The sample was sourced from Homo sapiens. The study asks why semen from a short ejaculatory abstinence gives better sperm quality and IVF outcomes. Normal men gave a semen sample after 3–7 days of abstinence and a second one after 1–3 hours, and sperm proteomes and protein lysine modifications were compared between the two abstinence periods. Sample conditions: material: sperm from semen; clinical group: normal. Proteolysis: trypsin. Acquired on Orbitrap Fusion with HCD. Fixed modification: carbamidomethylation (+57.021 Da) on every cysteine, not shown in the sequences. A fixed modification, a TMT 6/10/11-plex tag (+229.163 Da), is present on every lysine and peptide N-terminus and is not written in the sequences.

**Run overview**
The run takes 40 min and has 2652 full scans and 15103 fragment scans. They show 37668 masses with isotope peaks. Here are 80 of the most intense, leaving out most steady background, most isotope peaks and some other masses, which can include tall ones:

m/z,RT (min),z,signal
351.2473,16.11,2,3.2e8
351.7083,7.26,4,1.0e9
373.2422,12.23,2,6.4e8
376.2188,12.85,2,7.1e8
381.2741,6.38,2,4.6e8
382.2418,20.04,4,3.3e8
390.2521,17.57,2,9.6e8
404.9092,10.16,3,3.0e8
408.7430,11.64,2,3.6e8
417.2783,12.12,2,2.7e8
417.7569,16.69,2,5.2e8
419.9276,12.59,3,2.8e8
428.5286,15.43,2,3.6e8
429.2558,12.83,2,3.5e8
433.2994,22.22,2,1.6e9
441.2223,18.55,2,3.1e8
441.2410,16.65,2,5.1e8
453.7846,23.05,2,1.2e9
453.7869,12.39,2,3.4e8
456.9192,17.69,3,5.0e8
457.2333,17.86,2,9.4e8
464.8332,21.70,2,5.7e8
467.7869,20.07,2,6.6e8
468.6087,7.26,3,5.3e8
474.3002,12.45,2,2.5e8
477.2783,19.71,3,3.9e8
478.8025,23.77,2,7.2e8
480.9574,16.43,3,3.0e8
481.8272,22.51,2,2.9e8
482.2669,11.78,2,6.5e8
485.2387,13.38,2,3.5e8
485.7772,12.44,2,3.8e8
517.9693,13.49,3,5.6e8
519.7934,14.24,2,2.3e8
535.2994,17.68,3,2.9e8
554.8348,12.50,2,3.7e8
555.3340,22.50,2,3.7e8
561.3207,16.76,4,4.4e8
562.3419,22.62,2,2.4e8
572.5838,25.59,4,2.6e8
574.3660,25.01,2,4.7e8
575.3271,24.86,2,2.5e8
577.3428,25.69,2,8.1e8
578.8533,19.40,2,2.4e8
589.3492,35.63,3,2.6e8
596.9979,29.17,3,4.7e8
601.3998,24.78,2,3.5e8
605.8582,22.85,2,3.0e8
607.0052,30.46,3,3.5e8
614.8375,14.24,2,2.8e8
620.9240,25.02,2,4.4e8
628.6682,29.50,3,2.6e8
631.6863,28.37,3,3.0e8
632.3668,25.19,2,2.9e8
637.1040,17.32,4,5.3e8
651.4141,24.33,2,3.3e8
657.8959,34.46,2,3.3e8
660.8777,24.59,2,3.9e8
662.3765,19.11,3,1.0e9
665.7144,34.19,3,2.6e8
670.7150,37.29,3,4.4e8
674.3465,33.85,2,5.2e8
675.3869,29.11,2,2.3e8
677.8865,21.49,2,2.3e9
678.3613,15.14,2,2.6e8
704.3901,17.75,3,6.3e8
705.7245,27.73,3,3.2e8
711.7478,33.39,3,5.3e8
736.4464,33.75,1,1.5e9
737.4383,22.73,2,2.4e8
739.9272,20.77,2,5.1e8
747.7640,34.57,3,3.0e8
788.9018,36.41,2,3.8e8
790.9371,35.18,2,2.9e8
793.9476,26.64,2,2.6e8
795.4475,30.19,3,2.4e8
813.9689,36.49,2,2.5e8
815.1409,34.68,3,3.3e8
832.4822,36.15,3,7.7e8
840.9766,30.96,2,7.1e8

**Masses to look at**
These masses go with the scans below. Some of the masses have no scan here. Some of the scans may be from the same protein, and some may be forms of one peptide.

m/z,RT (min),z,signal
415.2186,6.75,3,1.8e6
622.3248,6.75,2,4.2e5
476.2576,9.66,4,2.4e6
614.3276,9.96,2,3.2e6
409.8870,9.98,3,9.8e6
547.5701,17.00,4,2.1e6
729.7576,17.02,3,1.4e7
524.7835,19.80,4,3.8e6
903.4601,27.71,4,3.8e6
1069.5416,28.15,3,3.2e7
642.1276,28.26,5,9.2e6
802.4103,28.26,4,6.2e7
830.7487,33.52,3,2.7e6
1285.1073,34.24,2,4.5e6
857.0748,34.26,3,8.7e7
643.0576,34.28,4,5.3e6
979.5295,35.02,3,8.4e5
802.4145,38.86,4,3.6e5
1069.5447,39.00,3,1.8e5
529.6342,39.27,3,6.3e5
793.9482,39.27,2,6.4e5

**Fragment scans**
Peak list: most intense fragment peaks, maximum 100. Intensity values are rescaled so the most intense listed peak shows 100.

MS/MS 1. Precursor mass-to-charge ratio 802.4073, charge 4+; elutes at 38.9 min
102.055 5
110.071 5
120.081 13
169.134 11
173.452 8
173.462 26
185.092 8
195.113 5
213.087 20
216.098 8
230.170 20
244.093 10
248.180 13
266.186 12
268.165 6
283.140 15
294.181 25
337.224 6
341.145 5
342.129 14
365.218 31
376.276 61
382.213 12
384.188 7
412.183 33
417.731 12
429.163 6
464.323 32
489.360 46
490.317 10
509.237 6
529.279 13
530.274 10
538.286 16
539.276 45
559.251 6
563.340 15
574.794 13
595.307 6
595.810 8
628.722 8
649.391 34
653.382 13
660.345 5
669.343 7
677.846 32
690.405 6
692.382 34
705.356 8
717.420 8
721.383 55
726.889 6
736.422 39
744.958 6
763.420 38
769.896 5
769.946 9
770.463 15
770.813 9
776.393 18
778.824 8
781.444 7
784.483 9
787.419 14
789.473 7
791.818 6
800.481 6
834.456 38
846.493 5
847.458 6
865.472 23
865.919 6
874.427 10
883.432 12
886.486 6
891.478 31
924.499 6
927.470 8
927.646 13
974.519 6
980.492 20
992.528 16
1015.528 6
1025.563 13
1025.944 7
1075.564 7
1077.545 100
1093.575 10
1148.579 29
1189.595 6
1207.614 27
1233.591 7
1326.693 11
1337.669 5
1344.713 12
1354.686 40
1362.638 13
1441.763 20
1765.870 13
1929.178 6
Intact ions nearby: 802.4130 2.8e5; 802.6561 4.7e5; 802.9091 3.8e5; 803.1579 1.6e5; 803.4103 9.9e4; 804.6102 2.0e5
Shortlist:
* SFVEAAGTTNFPANEPPVAPDESCLK [99%]
Source protein: A-kinase anchor protein 3 (AKAP3, O75969)
Fragment matches: 102.055 [imm E], 120.081 [imm F], 185.092 [internal PD-CO], 195.113 [internal PP], 213.087 [internal PD], 216.098 [internal TN], 230.170 [cleaved tag], 244.093 [internal NE], 268.165 [internal PVA], 283.140 [internal PAN], 294.181 [internal PPV], 341.145 [internal NEP], 342.129 [internal PDE], 365.218 [internal PPVA], 376.276 [y1], 412.183 [internal PANE], 429.163 [internal PDES], 489.360 [y2], 509.237 [internal PANEP], 530.274 [y7-H2O^2], 539.276 [y7^2], 563.340 [b3], 574.794 [y8^2], 649.391 [y3], 692.382 [b4], 721.383 [y11^2], 736.422 [y4], 763.420 [b5], 834.456 [b6], 847.458 [y5-H2O], 865.472 [y5], 891.478 [b7], 974.519 [b8-H2O], 980.492 [y6], 992.528 [b8], 1075.564 [b9-H2O], 1077.545 [y7], 1093.575 [b9], 1148.579 [y8], 1189.595 [b10-H2O], 1207.614 [b10], 1326.693 [y10-H2O], 1337.669 [b11-NH3], 1344.713 [y10], 1354.686 [b11], 1441.763 [y11], 1765.870 [b15]

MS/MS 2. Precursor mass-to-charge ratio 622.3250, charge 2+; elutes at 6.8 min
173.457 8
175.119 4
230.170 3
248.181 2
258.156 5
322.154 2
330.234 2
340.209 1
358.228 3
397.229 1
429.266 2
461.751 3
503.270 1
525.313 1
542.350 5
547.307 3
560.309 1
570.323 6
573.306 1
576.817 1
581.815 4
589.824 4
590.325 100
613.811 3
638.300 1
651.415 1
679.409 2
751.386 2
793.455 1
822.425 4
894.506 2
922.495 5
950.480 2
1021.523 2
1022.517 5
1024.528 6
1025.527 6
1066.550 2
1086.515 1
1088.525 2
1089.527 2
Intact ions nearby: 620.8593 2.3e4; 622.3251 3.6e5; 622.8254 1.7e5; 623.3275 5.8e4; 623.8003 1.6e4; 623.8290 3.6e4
Shortlist:
* QAIHNEM[+15.9949]R [99%]
Source protein: A-kinase anchor protein 3 (AKAP3, O75969)
Fragment matches: 175.119 [y1], 230.170 [cleaved tag], 258.156 [y2-CH4SO], 322.154 [y2], 330.234 [a1], 340.209 [b4^2], 358.228 [b1], 397.229 [b5^2], 429.266 [b2], 461.751 [b6^2], 542.350 [b3], 590.325 [parent-CH4SO^2], 613.811 [parent-NH3^2], 638.300 [y5-CH4SO], 651.415 [a4], 679.409 [b4], 751.386 [y6-CH4SO], 793.455 [b5], 822.425 [y7-CH4SO], 922.495 [b6]

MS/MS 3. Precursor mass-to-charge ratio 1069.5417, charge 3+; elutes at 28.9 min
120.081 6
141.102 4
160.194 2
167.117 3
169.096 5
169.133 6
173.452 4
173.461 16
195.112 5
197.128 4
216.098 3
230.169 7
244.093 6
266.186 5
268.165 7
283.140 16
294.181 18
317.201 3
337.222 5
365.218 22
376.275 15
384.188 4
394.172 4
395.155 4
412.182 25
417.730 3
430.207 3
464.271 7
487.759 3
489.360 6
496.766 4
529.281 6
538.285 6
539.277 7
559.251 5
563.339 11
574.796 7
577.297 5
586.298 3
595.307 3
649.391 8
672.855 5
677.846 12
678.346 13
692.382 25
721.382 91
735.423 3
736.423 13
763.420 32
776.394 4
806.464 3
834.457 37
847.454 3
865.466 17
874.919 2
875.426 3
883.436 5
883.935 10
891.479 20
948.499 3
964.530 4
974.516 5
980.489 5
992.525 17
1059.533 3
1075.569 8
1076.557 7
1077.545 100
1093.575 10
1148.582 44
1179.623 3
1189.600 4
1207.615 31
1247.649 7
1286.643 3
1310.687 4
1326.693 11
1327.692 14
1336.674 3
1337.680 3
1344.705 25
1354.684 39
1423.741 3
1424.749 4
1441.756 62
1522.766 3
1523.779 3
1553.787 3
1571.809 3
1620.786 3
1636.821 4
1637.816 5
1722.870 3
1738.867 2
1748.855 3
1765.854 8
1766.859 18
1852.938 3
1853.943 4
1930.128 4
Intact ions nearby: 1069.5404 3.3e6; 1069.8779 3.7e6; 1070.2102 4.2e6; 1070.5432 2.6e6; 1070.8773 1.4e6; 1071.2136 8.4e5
The same neutral mass as scan 1, in a different charge state, but 10 min earlier. Recurring here: that scan's y6, y7, y7^2, y8, y8^2, y10, y11 and y11^2.
Shortlist:
* SFVEAAGTTNFPANEPPVAPDESCLK [99%]
Source protein: A-kinase anchor protein 3 (AKAP3, O75969)
Fragment matches: 120.081 [imm F], 141.102 [internal PA-CO], 167.117 [internal PP-CO], 169.096 [internal PA], 169.133 [internal PV-CO], 195.112 [internal PP], 197.128 [internal PV], 216.098 [internal TN], 230.169 [cleaved tag], 244.093 [internal NE], 268.165 [internal PVA], 283.140 [internal PAN], 294.181 [internal PPV], 317.201 [b1], 365.218 [internal PPVA], 376.275 [y1], 412.182 [internal PANE], 430.207 [internal NFPA], 464.271 [b2], 489.360 [y2], 539.277 [y7^2], 563.339 [b3], 574.796 [y8^2], 577.297 [internal PPVAPD], 649.391 [y3], 672.855 [y10^2], 692.382 [b4], 721.382 [y11^2], 735.423 [a5], 736.423 [y4], 763.420 [b5], 806.464 [a6], 834.457 [b6], 847.454 [y5-H2O], 865.466 [y5], 891.479 [b7], 964.530 [a8], 974.516 [b8-H2O], 980.489 [y6], 992.525 [b8], 1059.533 [y7-H2O], 1075.569 [b9-H2O], 1077.545 [y7], 1093.575 [b9], 1148.582 [y8], 1179.623 [a10], 1189.600 [b10-H2O], 1207.615 [b10], 1247.649 [y9], 1326.693 [y10-H2O], 1327.692 [y10-H2O+i], 1336.674 [b11-H2O], 1337.680 [b11-H2O+i], 1344.705 [y10], 1354.684 [b11], 1423.741 [y11-H2O], 1424.749 [y11-H2O+i], 1441.756 [y11], 1522.766 [b13], 1523.779 [b13+i], 1636.821 [b14], 1637.816 [b14+i], 1738.867 [y14-NH3], 1765.854 [b15], 1852.938 [y15], 1853.943 [y15+i]

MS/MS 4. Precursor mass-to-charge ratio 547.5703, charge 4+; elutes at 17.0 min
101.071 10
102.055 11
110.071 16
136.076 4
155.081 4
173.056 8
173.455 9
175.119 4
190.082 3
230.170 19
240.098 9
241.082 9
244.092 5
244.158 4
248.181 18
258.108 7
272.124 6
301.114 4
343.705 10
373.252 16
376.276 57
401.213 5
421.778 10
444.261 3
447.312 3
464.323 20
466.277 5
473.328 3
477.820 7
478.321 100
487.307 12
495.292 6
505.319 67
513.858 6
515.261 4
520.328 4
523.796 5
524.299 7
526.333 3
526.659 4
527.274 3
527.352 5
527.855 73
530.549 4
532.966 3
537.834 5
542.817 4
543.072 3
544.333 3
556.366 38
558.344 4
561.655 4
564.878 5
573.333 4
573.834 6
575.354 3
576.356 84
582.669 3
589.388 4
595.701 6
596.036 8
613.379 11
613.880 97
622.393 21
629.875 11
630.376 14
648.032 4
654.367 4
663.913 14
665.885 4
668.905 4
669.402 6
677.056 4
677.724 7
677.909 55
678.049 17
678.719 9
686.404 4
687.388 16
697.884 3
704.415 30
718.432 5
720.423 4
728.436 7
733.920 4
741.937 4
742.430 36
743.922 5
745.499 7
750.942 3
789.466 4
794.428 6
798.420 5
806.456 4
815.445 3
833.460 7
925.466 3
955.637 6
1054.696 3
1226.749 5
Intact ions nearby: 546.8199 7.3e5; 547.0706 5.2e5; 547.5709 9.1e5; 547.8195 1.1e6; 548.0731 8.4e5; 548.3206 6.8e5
Shortlist:
* KSAPIVGDQEQAEK [99%]
Source protein: A-kinase anchor protein 3 (AKAP3, O75969)
Fragment matches: 101.071 [imm Q], 102.055 [imm E], 173.056 [internal GD], 230.170 [cleaved tag], 240.098 [internal QE-H2O], 244.092 [internal DQ], 244.158 [y2-H2O^2], 258.108 [internal QE], 272.124 [internal VGD], 301.114 [internal GDQ], 343.705 [y4-H2O^2], 373.252 [b3^2], 376.276 [y1], 421.778 [b4^2], 478.321 [b5^2], 487.307 [y2-H2O], 505.319 [y2], 527.855 [b6^2], 543.072 [parent-H2O^4], 556.366 [b7^2], 558.344 [y3-H2O], 576.356 [y3], 613.880 [b8^2], 668.905 [b9-H2O^2], 669.402 [b9-NH3^2], 677.909 [b9^2], 686.404 [y4-H2O], 687.388 [y4-NH3], 704.415 [y4], 733.920 [b10-NH3^2], 742.430 [b10^2], 745.499 [b3], 806.456 [b11^2], 815.445 [y5-H2O], 833.460 [y5], 955.637 [b5], 1054.696 [b6], 1226.749 [b8]

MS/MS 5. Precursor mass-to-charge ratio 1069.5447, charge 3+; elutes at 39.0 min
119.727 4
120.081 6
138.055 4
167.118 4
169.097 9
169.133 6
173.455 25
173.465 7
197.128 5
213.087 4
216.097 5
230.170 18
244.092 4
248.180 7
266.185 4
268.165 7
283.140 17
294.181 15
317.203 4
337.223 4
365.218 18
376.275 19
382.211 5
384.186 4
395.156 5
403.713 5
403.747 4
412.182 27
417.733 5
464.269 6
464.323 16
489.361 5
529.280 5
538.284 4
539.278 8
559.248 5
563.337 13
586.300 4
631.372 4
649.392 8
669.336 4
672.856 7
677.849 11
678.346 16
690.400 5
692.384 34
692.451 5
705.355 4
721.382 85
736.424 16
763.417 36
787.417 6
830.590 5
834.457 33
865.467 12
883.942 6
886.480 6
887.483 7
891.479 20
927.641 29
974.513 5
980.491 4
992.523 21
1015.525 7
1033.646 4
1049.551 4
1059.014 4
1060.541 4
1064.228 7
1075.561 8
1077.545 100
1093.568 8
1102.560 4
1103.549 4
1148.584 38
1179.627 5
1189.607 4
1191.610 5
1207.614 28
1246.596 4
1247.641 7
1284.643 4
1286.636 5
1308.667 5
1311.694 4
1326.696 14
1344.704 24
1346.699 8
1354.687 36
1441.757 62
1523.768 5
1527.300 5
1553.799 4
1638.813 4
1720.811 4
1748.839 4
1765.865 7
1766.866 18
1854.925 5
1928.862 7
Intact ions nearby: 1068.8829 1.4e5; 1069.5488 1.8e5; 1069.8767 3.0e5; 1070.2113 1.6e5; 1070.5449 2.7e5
Same precursor as scan 3, but 10 min later. Recurring here: scan 3's y7, y7^2, y8, y9, y10, y10^2, y11 and y11^2.
Shortlist:
* SFVEAAGTTNFPANEPPVAPDESCLK [99%]
Source protein: A-kinase anchor protein 3 (AKAP3, O75969)
Fragment matches: 120.081 [imm F], 169.097 [internal PA], 169.133 [internal PV-CO], 197.128 [internal PV], 213.087 [internal PD], 216.097 [internal TN], 230.170 [cleaved tag], 244.092 [internal NE], 268.165 [internal PVA], 283.140 [internal PAN], 294.181 [internal PPV], 317.203 [b1], 365.218 [internal PPVA], 376.275 [y1], 412.182 [internal PANE], 464.269 [b2], 489.361 [y2], 539.278 [y7^2], 563.337 [b3], 649.392 [y3], 672.856 [y10^2], 692.384 [b4], 721.382 [y11^2], 736.424 [y4], 763.417 [b5], 834.457 [b6], 865.467 [y5], 891.479 [b7], 974.513 [b8-H2O], 980.491 [y6], 992.523 [b8], 1075.561 [b9-H2O], 1077.545 [y7], 1093.568 [b9], 1148.584 [y8], 1179.627 [a10], 1189.607 [b10-H2O], 1207.614 [b10], 1247.641 [y9], 1326.696 [y10-H2O], 1344.704 [y10], 1354.687 [b11], 1441.757 [y11], 1748.839 [b15-NH3], 1765.865 [b15]

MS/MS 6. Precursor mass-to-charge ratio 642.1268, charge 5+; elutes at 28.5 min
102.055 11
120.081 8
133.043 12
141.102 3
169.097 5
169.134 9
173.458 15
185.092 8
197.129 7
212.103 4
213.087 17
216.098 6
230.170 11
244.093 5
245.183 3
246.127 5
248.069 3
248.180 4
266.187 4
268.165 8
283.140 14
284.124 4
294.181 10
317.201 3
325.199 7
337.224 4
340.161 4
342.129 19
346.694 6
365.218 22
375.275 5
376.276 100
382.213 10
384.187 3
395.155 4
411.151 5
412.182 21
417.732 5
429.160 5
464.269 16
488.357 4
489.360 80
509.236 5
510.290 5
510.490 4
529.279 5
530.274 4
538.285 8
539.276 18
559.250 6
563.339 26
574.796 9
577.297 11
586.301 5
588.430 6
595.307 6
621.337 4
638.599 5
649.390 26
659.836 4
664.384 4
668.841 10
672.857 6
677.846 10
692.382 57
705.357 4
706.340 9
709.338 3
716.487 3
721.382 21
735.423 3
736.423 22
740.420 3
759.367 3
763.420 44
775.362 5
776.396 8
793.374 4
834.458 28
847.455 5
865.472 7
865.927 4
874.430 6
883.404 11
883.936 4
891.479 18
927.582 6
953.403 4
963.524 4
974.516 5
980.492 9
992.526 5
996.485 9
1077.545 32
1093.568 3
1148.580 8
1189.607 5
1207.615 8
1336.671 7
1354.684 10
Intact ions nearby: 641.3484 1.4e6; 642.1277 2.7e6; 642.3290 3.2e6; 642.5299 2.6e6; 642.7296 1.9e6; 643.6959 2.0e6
Same neutral mass as scan 1, in a different charge state, but 10 min earlier. Recurring here: that scan's y4, y5, y6, y7, y7^2, y8, y8^2 and y11^2.
Shortlist:
* SFVEAAGTTNFPANEPPVAPDESCLK [99%]
Source protein: A-kinase anchor protein 3 (AKAP3, O75969)
Fragment matches: 102.055 [imm E], 120.081 [imm F], 133.043 [imm C(cam)], 141.102 [internal PA-CO], 169.097 [internal PA], 169.134 [internal PV-CO], 185.092 [internal PD-CO], 197.129 [internal PV], 213.087 [internal PD], 216.098 [internal TN], 230.170 [cleaved tag], 244.093 [internal NE], 245.183 [y2^2], 248.069 [internal SC], 268.165 [internal PVA], 283.140 [internal PAN], 284.124 [internal APD], 294.181 [internal PPV], 317.201 [b1], 325.199 [y3^2], 342.129 [internal PDE], 365.218 [internal PPVA], 376.276 [y1], 412.182 [internal PANE], 429.160 [internal PDES], 464.269 [b2], 489.360 [y2], 509.236 [internal PANEP], 530.274 [y7-H2O^2], 539.276 [y7^2], 563.339 [b3], 574.796 [y8^2], 577.297 [internal PPVAPD], 649.390 [y3], 664.384 [a4], 672.857 [y10^2], 692.382 [b4], 721.382 [y11^2], 735.423 [a5], 736.423 [y4], 763.420 [b5], 834.458 [b6], 847.455 [y5-H2O], 865.472 [y5], 891.479 [b7], 974.516 [b8-H2O], 980.492 [y6], 992.526 [b8], 1077.545 [y7], 1093.568 [b9], 1148.580 [y8], 1189.607 [b10-H2O], 1207.615 [b10], 1336.671 [b11-H2O], 1354.684 [b11]

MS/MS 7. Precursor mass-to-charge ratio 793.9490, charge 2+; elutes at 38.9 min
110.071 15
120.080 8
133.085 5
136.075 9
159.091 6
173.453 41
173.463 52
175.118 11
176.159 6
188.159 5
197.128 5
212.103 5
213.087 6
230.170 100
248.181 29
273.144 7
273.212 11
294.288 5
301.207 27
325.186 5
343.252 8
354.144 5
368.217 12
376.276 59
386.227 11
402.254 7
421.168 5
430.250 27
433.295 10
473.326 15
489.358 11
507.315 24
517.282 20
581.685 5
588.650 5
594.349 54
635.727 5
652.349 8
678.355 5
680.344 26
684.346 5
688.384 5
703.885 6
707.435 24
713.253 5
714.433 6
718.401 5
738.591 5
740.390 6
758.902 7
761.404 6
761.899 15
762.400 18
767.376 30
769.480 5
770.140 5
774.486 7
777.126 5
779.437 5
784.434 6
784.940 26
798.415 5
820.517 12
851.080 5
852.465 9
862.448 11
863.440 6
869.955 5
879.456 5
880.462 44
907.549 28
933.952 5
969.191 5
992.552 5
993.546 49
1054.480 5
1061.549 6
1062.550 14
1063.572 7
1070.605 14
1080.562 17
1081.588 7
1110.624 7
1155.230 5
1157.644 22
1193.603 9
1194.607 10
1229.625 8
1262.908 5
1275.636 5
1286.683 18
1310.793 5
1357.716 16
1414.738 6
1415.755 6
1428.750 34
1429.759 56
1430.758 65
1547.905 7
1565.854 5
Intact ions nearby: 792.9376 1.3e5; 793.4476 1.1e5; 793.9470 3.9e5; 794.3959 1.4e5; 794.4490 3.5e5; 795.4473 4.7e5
Shortlist:
* AESYSLISMK [99%]
Source protein: A-kinase anchor protein 3 (AKAP3, O75969)
Fragment matches: 136.075 [imm Y], 230.170 [cleaved tag], 273.212 [a1], 301.207 [b1], 376.276 [y1], 402.254 [a2], 430.250 [b2], 507.315 [y2], 517.282 [b3], 594.349 [y3], 652.349 [a4], 680.344 [b4], 707.435 [y4], 767.376 [b5], 784.940 [parent-H2O^2], 820.517 [y5], 852.465 [a6], 862.448 [b6-H2O], 880.462 [b6], 907.549 [y6], 993.546 [b7], 1070.605 [y7], 1157.644 [y8], 1193.603 [b9-H2O], 1194.607 [b9-H2O+i], 1286.683 [y9]

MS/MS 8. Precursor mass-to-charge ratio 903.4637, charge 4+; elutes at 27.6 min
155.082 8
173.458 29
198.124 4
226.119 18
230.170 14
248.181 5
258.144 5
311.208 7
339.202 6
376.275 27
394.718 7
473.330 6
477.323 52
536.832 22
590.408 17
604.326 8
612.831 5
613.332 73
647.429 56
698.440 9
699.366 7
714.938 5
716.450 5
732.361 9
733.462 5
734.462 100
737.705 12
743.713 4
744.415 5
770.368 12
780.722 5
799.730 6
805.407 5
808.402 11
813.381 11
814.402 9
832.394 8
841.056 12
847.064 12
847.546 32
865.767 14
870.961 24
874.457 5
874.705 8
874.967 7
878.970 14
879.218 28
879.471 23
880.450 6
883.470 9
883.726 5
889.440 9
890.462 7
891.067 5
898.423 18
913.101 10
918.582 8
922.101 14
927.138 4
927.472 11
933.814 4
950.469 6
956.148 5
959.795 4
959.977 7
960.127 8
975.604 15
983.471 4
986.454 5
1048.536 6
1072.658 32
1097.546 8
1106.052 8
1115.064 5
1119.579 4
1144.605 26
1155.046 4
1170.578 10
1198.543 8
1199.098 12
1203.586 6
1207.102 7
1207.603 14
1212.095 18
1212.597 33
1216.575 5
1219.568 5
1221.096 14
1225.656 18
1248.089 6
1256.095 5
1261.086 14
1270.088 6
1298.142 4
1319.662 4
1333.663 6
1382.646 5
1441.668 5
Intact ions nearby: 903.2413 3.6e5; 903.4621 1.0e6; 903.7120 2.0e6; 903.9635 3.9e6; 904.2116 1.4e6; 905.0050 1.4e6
Shortlist:
* LCERPLASS[+79.9663]PPRLYEDDETPGALSGLTK [90%]
* LCERPLAS[+79.9663]SPPRLYEDDETPGALSGLTK [5%]
The site of the modification is ambiguous.
Source protein: A-kinase anchor protein 3 (AKAP3, O75969)
Fragment matches (best match): 155.082 [internal PG], 226.119 [internal PGA], 230.170 [cleaved tag], 258.144 [internal LSG], 339.202 [internal PGAL], 376.275 [y1], 394.718 [b4^2], 477.323 [y2], 536.832 [y9^2], 590.408 [y3], 613.332 [b9-H3PO4^2], 647.429 [y4], 716.450 [y5-H2O], 734.462 [y5], 770.368 [b17^3], 813.381 [b18^3], 847.064 [b19^3], 847.546 [y6], 878.970 [parent-H3PO4^4], 879.218 [parent-H3PO4^4+i], 879.471 [parent-H3PO4^4+2i], 898.423 [b21^3], 918.582 [y7], 922.101 [b22^3], 959.795 [b23^3], 960.127 [b23^3+i], 975.604 [y8], 1048.536 [b16-H3PO4^2], 1072.658 [y9], 1106.052 [b17-H3PO4^2], 1144.605 [y19^2], 1155.046 [b17^2], 1170.578 [b18-H3PO4^2], 1219.568 [b18^2], 1221.096 [b19-H3PO4^2], 1225.656 [b9-H3PO4], 1261.086 [b19-H2O^2], 1270.088 [b19^2], 1298.142 [b21-H3PO4^2], 1333.663 [b22-H3PO4^2], 1382.646 [b22^2]

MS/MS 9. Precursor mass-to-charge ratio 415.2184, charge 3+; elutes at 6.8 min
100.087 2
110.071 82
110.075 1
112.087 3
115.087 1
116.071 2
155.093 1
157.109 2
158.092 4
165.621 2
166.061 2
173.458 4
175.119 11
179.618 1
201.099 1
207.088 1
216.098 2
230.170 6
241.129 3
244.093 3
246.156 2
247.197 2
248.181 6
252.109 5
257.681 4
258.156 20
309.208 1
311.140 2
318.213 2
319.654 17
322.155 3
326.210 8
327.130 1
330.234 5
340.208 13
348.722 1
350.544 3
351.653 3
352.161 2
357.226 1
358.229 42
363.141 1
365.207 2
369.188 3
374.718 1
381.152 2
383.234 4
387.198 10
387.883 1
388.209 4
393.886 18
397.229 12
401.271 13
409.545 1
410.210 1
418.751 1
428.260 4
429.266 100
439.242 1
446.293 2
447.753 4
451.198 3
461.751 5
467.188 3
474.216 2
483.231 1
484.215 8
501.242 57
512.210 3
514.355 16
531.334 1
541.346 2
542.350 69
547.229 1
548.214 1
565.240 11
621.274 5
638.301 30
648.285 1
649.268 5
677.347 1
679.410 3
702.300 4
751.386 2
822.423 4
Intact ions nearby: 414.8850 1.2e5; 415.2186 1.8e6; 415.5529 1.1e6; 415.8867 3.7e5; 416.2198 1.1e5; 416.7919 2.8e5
The same neutral mass as scan 2, at another charge and at about the same time. Shared peaks include scan 2's b2, b3, b4, b4^2, b5^2, b6^2, y1 and y2.
Shortlist:
* QAIHNEM[+15.9949]R [99%]
Source protein: A-kinase anchor protein 3 (AKAP3, O75969)
Fragment matches: 110.071 [imm H], 112.087 [imm R-NH3], 157.109 [y1-H2O], 158.092 [y1-NH3], 175.119 [y1], 216.098 [internal NE-CO], 230.170 [cleaved tag], 244.093 [internal NE], 252.109 [internal HN], 258.156 [y2-CH4SO], 319.654 [y5-CH4SO^2], 322.155 [y2], 330.234 [a1], 340.208 [b4^2], 351.653 [y5^2], 358.229 [b1], 363.141 [internal HNE-H2O], 381.152 [internal HNE], 387.198 [y3-CH4SO], 393.886 [parent-CH4SO^3], 397.229 [b5^2], 401.271 [a2], 409.545 [parent-NH3^3], 429.266 [b2], 451.198 [y3], 461.751 [b6^2], 501.242 [y4-CH4SO], 514.355 [a3], 542.350 [b3], 547.229 [y4-H2O], 548.214 [y4-NH3], 565.240 [y4], 638.301 [y5-CH4SO], 679.410 [b4], 702.300 [y5], 751.386 [y6-CH4SO], 822.423 [y7-CH4SO]

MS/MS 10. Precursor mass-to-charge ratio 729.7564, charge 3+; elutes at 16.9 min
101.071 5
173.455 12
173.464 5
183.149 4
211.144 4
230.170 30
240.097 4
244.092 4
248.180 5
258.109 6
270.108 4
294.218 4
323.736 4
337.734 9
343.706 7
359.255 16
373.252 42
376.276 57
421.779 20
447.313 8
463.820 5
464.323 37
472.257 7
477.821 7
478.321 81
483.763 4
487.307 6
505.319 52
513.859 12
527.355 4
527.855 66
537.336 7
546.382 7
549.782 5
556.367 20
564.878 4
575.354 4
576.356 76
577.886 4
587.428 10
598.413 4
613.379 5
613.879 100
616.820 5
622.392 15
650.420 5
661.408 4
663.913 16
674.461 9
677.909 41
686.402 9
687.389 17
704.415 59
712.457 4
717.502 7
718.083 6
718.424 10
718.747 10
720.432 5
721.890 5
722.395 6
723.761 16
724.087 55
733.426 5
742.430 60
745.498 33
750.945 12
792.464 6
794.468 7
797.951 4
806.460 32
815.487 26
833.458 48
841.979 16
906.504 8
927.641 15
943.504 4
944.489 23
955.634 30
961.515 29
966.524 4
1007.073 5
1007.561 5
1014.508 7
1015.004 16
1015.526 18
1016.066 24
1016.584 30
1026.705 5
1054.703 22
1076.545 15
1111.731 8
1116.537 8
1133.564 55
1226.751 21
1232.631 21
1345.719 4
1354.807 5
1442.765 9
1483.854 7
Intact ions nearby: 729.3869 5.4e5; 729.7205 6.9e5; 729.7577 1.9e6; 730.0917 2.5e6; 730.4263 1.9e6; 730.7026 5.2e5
The same neutral mass as scan 4, at another charge and at about the same time. Recurring here: that scan's b9^2, b10^2, b11^2, y1, y2, y3, y4 and y5.
Shortlist:
* KSAPIVGDQEQAEK [99%]
Source protein: A-kinase anchor protein 3 (AKAP3, O75969)
Fragment matches: 101.071 [imm Q], 183.149 [internal PI-CO], 211.144 [internal PI], 230.170 [cleaved tag], 240.097 [internal QE-H2O], 244.092 [internal DQ], 258.109 [internal QE], 294.218 [b1^2], 337.734 [b2^2], 343.706 [y4-H2O^2], 373.252 [b3^2], 376.276 [y1], 421.779 [b4^2], 472.257 [y6-H2O^2], 478.321 [b5^2], 487.307 [y2-H2O], 505.319 [y2], 527.855 [b6^2], 556.367 [b7^2], 576.356 [y3], 587.428 [b1], 613.879 [b8^2], 616.820 [y9^2], 674.461 [b2], 677.909 [b9^2], 686.402 [y4-H2O], 687.389 [y4-NH3], 704.415 [y4], 717.502 [a3], 721.890 [y11^2], 722.395 [y11^2+i], 723.761 [parent-H2O^3], 724.087 [parent-NH3^3], 733.426 [b10-H2O^2], 742.430 [b10^2], 745.498 [b3], 797.951 [b11-NH3^2], 806.460 [b11^2], 833.458 [y5], 841.979 [b12^2], 906.504 [b13^2], 927.641 [a5], 943.504 [y6-H2O], 944.489 [y6-NH3], 955.634 [b5], 961.515 [y6], 1026.705 [a6], 1054.703 [b6], 1076.545 [y7], 1111.731 [b7], 1116.537 [y8-NH3], 1133.564 [y8], 1226.751 [b8], 1232.631 [y9], 1345.719 [y10], 1354.807 [b9], 1442.765 [y11], 1483.854 [b10]

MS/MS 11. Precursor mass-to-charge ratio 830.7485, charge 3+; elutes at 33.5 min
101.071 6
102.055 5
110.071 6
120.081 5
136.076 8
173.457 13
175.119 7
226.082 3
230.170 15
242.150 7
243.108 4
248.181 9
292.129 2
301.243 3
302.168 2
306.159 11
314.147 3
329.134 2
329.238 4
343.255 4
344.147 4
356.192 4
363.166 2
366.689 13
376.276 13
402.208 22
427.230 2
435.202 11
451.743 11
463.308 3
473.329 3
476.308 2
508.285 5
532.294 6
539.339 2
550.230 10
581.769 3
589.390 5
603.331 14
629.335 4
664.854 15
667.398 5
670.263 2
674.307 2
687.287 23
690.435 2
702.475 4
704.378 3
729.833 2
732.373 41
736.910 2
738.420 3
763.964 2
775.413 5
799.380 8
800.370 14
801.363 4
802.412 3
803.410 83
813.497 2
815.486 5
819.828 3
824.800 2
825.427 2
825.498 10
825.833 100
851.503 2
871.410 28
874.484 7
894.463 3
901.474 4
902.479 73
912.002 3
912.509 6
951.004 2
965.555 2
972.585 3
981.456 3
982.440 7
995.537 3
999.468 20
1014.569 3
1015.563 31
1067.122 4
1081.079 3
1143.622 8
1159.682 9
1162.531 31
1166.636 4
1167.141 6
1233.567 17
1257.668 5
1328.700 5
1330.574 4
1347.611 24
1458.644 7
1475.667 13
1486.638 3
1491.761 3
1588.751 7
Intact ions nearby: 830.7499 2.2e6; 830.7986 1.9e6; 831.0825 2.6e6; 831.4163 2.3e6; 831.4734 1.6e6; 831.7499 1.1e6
Shortlist:
* GTGSAEAVLQNAYQAIHN[+0.9840]EMR [99%]
Source protein: A-kinase anchor protein 3 (AKAP3, O75969)
Fragment matches: 101.071 [imm Q], 102.055 [imm E], 110.071 [imm H], 136.076 [imm Y], 175.119 [y1], 230.170 [cleaved tag], 242.150 [internal LQ], 243.108 [internal QN], 292.129 [internal YQ], 306.159 [y2], 314.147 [internal QNA], 344.147 [y5^2], 356.192 [internal LQN], 363.166 [internal AYQ], 427.230 [internal LQNA], 435.202 [y3], 532.294 [b4], 550.230 [y4], 581.769 [y9^2], 603.331 [b5], 670.263 [y5-NH3], 674.307 [y11^2], 687.287 [y5], 704.378 [a6], 732.373 [b6], 775.413 [a7], 800.370 [y6], 803.410 [b7], 871.410 [y7], 874.484 [a8], 902.479 [b8], 981.456 [y8-H2O], 982.440 [y8-NH3], 999.468 [y8], 1015.563 [b9], 1143.622 [b10], 1162.531 [y9], 1233.567 [y10], 1257.668 [b11], 1328.700 [b12], 1330.574 [y11-NH3], 1347.611 [y11], 1458.644 [y12-NH3], 1475.667 [y12], 1491.761 [b13], 1588.751 [y13]

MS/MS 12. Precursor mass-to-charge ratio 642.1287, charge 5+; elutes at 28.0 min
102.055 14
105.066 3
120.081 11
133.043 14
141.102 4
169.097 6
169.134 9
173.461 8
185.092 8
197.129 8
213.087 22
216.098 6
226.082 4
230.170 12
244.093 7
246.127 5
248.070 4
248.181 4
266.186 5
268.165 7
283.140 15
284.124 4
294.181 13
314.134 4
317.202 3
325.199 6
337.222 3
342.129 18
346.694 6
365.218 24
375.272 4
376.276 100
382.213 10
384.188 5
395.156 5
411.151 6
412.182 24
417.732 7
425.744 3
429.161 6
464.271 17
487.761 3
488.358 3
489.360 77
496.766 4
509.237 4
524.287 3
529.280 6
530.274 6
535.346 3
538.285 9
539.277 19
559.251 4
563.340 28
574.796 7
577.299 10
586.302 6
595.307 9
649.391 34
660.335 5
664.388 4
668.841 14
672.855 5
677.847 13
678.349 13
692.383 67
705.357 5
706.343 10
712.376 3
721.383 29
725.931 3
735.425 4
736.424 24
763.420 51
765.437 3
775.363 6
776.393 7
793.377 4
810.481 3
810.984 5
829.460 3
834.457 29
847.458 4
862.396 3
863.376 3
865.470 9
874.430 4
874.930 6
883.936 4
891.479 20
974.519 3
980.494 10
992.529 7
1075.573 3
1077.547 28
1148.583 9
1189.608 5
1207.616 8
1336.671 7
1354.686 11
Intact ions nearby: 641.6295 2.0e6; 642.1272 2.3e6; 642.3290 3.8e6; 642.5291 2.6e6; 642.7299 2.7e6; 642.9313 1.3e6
The same neutral mass as scan 3, in a different charge state. Shared peaks include scan 3's y5, y6, y7, y7^2, y8, y8^2, y10^2 and y11^2.
Shortlist:
* SFVEAAGTTNFPANEPPVAPDESCLK [99%]
Source protein: A-kinase anchor protein 3 (AKAP3, O75969)
Fragment matches: 102.055 [imm E], 120.081 [imm F], 133.043 [imm C(cam)], 141.102 [internal PA-CO], 169.097 [internal PA], 169.134 [internal PV-CO], 185.092 [internal PD-CO], 197.129 [internal PV], 213.087 [internal PD], 216.098 [internal TN], 226.082 [internal NE-H2O], 230.170 [cleaved tag], 244.093 [internal NE], 248.070 [internal SC], 268.165 [internal PVA], 283.140 [internal PAN], 284.124 [internal APD], 294.181 [internal PPV], 317.202 [b1], 325.199 [y3^2], 342.129 [internal PDE], 365.218 [internal PPVA], 376.276 [y1], 412.182 [internal PANE], 429.161 [internal PDES], 464.271 [b2], 489.360 [y2], 509.237 [internal PANEP], 530.274 [y7-H2O^2], 535.346 [a3], 539.277 [y7^2], 563.340 [b3], 574.796 [y8^2], 577.299 [internal PPVAPD], 649.391 [y3], 664.388 [a4], 672.855 [y10^2], 692.383 [b4], 712.376 [y11-H2O^2], 721.383 [y11^2], 735.425 [a5], 736.424 [y4], 763.420 [b5], 834.457 [b6], 847.458 [y5-H2O], 865.470 [y5], 891.479 [b7], 974.519 [b8-H2O], 980.494 [y6], 992.529 [b8], 1075.573 [b9-H2O], 1077.547 [y7], 1148.583 [y8], 1189.608 [b10-H2O], 1207.616 [b10], 1336.671 [b11-H2O], 1354.686 [b11]

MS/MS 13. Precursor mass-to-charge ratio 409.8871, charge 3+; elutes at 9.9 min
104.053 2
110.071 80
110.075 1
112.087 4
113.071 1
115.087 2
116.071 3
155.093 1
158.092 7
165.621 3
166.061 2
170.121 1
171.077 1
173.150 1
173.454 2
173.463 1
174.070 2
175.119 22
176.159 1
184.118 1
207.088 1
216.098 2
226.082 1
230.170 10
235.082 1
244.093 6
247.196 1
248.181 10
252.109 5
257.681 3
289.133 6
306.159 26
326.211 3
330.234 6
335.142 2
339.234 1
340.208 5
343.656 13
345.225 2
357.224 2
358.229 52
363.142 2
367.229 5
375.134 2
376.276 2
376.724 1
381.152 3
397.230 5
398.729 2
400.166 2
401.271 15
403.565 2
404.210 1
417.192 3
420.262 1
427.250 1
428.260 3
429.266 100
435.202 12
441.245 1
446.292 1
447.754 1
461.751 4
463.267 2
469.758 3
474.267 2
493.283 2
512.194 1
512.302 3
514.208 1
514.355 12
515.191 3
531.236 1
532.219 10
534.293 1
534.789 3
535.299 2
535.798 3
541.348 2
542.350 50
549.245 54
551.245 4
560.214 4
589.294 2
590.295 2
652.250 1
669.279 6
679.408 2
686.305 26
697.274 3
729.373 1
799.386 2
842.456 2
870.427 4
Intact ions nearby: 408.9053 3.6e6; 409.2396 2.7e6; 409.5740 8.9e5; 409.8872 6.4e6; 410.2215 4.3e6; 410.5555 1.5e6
Compared with scan 9, the neutral mass is about 15.99 Da lighter. The peaks in common include that scan's b1, b2, b3, b4, b4^2, b5^2, b6^2 and y1. Shifted by that mass, divided by the ion's charge: that scan's y2 to 306.159, y3 to 435.202, y4 to 549.245, y5 to 686.305, y5^2 to 343.656.
Shortlist:
* QAIHNEMR [99%]
Source protein: A-kinase anchor protein 3 (AKAP3, O75969)
Fragment matches: 104.053 [imm M], 110.071 [imm H], 112.087 [imm R-NH3], 158.092 [y1-NH3], 175.119 [y1], 216.098 [internal NE-CO], 226.082 [internal NE-H2O], 230.170 [cleaved tag], 244.093 [internal NE], 252.109 [internal HN], 289.133 [y2-NH3], 306.159 [y2], 330.234 [a1], 335.142 [y5-NH3^2], 340.208 [b4^2], 343.656 [y5^2], 358.229 [b1], 363.142 [internal HNE-H2O], 375.134 [internal NEM], 381.152 [internal HNE], 397.230 [b5^2], 401.271 [a2], 404.210 [parent-NH3^3], 417.192 [y3-H2O], 429.266 [b2], 435.202 [y3], 461.751 [b6^2], 512.194 [internal HNEM], 514.355 [a3], 531.236 [y4-H2O], 532.219 [y4-NH3], 542.350 [b3], 549.245 [y4], 669.279 [y5-NH3], 679.408 [b4], 686.305 [y5], 799.386 [y6], 870.427 [y7]

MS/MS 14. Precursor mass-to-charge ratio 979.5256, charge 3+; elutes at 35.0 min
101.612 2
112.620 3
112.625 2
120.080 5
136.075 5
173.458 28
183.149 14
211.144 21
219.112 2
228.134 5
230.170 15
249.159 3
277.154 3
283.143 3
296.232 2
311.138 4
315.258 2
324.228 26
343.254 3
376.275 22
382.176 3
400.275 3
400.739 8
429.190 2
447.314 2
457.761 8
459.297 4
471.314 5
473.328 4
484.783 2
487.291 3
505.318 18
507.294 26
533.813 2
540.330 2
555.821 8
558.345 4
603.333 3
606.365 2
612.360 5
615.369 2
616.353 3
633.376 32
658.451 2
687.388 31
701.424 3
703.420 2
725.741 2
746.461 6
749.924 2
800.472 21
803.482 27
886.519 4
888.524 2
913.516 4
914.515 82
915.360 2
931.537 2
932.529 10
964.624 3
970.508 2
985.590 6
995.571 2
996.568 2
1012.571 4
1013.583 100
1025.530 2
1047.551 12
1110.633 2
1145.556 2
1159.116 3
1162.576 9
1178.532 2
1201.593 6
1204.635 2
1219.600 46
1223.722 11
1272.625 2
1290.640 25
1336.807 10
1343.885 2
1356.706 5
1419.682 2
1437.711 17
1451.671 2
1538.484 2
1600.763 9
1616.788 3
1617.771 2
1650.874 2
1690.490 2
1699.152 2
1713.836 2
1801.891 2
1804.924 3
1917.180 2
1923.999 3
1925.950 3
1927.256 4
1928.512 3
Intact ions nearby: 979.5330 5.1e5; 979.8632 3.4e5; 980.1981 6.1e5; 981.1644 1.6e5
Shortlist:
* VAASELNVPILYFAGDDEGIQEK [99%]
Source protein: A-kinase anchor protein 3 (AKAP3, O75969)
Fragment matches: 120.080 [imm F], 136.075 [imm Y], 183.149 [internal PI-CO], 211.144 [internal PI], 219.112 [internal FA], 228.134 [internal LN], 230.170 [cleaved tag], 249.159 [internal LY-CO], 277.154 [internal LY], 283.143 [internal YF-CO], 311.138 [internal YF], 324.228 [internal PIL], 376.275 [y1], 382.176 [internal YFA], 400.275 [b2], 457.761 [y6-H2O^2], 471.314 [b3], 487.291 [internal PILY], 505.318 [y2], 540.330 [b4-H2O], 558.345 [b4], 615.369 [y3-H2O], 616.353 [y3-NH3], 633.376 [y3], 687.388 [b5], 746.461 [y4], 800.472 [b6], 803.482 [y5], 886.519 [a7], 914.515 [b7], 932.529 [y6], 985.590 [a8], 995.571 [b8-H2O], 996.568 [b8-H2O+i], 1013.583 [b8], 1047.551 [y7], 1110.633 [b9], 1145.556 [y8-NH3], 1162.576 [y8], 1201.593 [y9-H2O], 1219.600 [y9], 1223.722 [b10], 1272.625 [y10-H2O], 1290.640 [y10], 1336.807 [b11], 1437.711 [y11], 1600.763 [y12], 1923.999 [y15]

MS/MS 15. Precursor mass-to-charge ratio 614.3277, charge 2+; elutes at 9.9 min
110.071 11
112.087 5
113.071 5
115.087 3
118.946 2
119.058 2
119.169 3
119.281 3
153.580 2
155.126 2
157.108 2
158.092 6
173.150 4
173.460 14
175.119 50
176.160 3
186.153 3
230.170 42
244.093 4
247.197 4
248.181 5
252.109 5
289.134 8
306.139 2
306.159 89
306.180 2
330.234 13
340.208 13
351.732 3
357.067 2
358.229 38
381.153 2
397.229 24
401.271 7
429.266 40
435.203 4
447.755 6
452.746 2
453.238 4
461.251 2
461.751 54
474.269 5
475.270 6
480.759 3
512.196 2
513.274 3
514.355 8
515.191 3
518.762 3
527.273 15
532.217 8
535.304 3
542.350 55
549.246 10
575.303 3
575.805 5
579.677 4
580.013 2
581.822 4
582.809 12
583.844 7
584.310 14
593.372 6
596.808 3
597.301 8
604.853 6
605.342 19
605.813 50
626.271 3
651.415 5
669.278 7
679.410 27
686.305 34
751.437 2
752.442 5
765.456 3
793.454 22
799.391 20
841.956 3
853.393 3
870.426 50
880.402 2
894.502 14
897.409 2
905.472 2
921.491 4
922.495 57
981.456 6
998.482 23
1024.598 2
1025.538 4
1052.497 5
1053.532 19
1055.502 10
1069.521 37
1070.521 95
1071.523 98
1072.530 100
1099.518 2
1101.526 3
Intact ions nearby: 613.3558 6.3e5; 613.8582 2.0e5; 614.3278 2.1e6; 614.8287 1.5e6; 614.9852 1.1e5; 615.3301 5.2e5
The same neutral mass as scan 13, in a different charge state and at about the same time. The peaks in common include that scan's b6^2, y1, y2, y3, y4, y5, y6 and y7.
Shortlist:
* QAIHNEMR [99%]
Source protein: A-kinase anchor protein 3 (AKAP3, O75969)
Fragment matches: 110.071 [imm H], 112.087 [imm R-NH3], 157.108 [y1-H2O], 158.092 [y1-NH3], 175.119 [y1], 230.170 [cleaved tag], 244.093 [internal NE], 252.109 [internal HN], 289.134 [y2-NH3], 306.159 [y2], 330.234 [a1], 340.208 [b4^2], 358.229 [b1], 381.153 [internal HNE], 397.229 [b5^2], 401.271 [a2], 429.266 [b2], 435.203 [y3], 452.746 [b6-H2O^2], 453.238 [b6-NH3^2], 461.751 [b6^2], 512.196 [internal HNEM], 514.355 [a3], 518.762 [b7-NH3^2], 527.273 [b7^2], 532.217 [y4-NH3], 542.350 [b3], 549.246 [y4], 605.813 [parent-NH3^2], 651.415 [a4], 669.278 [y5-NH3], 679.410 [b4], 686.305 [y5], 765.456 [a5], 793.454 [b5], 799.391 [y6], 853.393 [y7-NH3], 870.426 [y7], 894.502 [a6], 905.472 [b6-NH3], 922.495 [b6], 1025.538 [a7], 1053.532 [b7]

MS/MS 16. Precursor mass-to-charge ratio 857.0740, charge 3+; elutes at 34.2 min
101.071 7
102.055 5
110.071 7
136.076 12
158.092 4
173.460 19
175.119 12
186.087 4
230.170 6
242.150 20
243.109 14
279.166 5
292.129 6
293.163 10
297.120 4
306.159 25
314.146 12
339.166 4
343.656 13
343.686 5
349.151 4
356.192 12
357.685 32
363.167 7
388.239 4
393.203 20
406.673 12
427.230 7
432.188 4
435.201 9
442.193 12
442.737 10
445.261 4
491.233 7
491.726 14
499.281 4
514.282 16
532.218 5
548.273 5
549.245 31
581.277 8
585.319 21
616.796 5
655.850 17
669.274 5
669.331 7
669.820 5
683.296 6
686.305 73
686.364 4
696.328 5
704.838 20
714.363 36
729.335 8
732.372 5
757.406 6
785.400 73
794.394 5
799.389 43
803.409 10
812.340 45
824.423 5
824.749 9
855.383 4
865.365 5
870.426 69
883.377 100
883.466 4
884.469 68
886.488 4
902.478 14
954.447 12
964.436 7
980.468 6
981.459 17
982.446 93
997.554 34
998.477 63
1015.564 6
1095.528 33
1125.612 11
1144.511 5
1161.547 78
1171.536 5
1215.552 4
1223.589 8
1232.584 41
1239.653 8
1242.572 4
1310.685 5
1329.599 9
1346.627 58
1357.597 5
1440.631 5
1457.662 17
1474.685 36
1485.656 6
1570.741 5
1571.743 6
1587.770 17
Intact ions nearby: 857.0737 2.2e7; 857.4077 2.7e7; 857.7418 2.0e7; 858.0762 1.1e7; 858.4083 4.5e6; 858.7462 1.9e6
Compared with scan 11, this peptide measures about 78.98 Da heavier. Shared peaks include scan 11's y1, y2 and y3.
Shortlist:
* GTGS[+79.9663]AEAVLQNAYQAIHNEMR [99%]
Source protein: A-kinase anchor protein 3 (AKAP3, O75969)
Fragment matches: 101.071 [imm Q], 102.055 [imm E], 110.071 [imm H], 136.076 [imm Y], 158.092 [y1-NH3], 175.119 [y1], 186.087 [internal NA], 230.170 [cleaved tag], 242.150 [internal LQ], 243.109 [internal QN], 292.129 [internal YQ], 306.159 [y2], 314.146 [internal QNA], 343.656 [y5^2], 349.151 [internal NAY], 356.192 [internal LQN], 363.167 [internal AYQ], 388.239 [b2], 427.230 [internal LQNA], 435.201 [y3], 445.261 [b3], 491.233 [y8-NH3^2], 514.282 [b4-H3PO4], 532.218 [y4-NH3], 549.245 [y4], 581.277 [y9^2], 585.319 [b5-H3PO4], 616.796 [y10^2], 669.274 [y5-NH3], 683.296 [b5], 686.305 [y5], 714.363 [b6-H3PO4], 729.335 [y12-NH3^2], 785.400 [b7-H3PO4], 794.394 [y13^2], 799.389 [y6], 812.340 [b6], 855.383 [a7], 865.365 [b7-H2O], 870.426 [y7], 883.377 [b7], 884.469 [b8-H3PO4], 954.447 [a8], 964.436 [b8-H2O], 980.468 [y8-H2O], 981.459 [y8-NH3], 982.446 [b8], 997.554 [b9-H3PO4], 998.477 [y8], 1095.528 [b9], 1125.612 [b10-H3PO4], 1144.511 [y9-NH3], 1161.547 [y9], 1215.552 [y10-NH3], 1223.589 [b10], 1232.584 [y10], 1239.653 [b11-H3PO4], 1310.685 [b12-H3PO4], 1329.599 [y11-NH3], 1346.627 [y11], 1457.662 [y12-NH3], 1474.685 [y12], 1570.741 [y13-NH3], 1571.743 [b13], 1587.770 [y13]

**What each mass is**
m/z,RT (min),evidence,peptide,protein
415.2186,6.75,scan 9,QAIHNEM[+15.9949]R,AKAP3
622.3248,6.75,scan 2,QAIHNEM[+15.9949]R,AKAP3
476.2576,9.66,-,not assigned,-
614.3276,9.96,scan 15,QAIHNEMR,AKAP3
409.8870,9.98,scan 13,QAIHNEMR,AKAP3
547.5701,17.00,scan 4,KSAPIVGDQEQAEK,AKAP3
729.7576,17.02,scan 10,KSAPIVGDQEQAEK,AKAP3
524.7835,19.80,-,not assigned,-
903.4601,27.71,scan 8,LCERPLASS[+79.9663]PPRLYEDDETPGALSGLTK (site uncertain),AKAP3
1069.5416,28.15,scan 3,SFVEAAGTTNFPANEPPVAPDESCLK,AKAP3
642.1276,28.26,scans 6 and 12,SFVEAAGTTNFPANEPPVAPDESCLK,AKAP3
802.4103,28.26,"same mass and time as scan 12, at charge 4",SFVEAAGTTNFPANEPPVAPDESCLK,AKAP3
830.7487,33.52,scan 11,GTGSAEAVLQNAYQAIHN[+0.9840]EMR,AKAP3
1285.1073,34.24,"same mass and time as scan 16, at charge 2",GTGS[+79.9663]AEAVLQNAYQAIHNEMR,AKAP3
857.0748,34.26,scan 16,GTGS[+79.9663]AEAVLQNAYQAIHNEMR,AKAP3
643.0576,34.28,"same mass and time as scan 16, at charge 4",GTGS[+79.9663]AEAVLQNAYQAIHNEMR,AKAP3
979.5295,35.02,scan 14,VAASELNVPILYFAGDDEGIQEK,AKAP3
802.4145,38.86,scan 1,SFVEAAGTTNFPANEPPVAPDESCLK,AKAP3
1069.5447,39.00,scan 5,SFVEAAGTTNFPANEPPVAPDESCLK,AKAP3
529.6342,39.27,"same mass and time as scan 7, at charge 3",AESYSLISMK,AKAP3
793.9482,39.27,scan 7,AESYSLISMK,AKAP3

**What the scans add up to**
- Scans 1, 2, 3, 4, 5, 6, 7, 8, 9, 10, 11, 12, 13, 14, 15 and 16: 7 peptides of A-kinase anchor protein 3 (AKAP3, O75969). These scans cover residues 401-410, 549-587, 628-655, 722-742 and 780-802 of its 853 residues.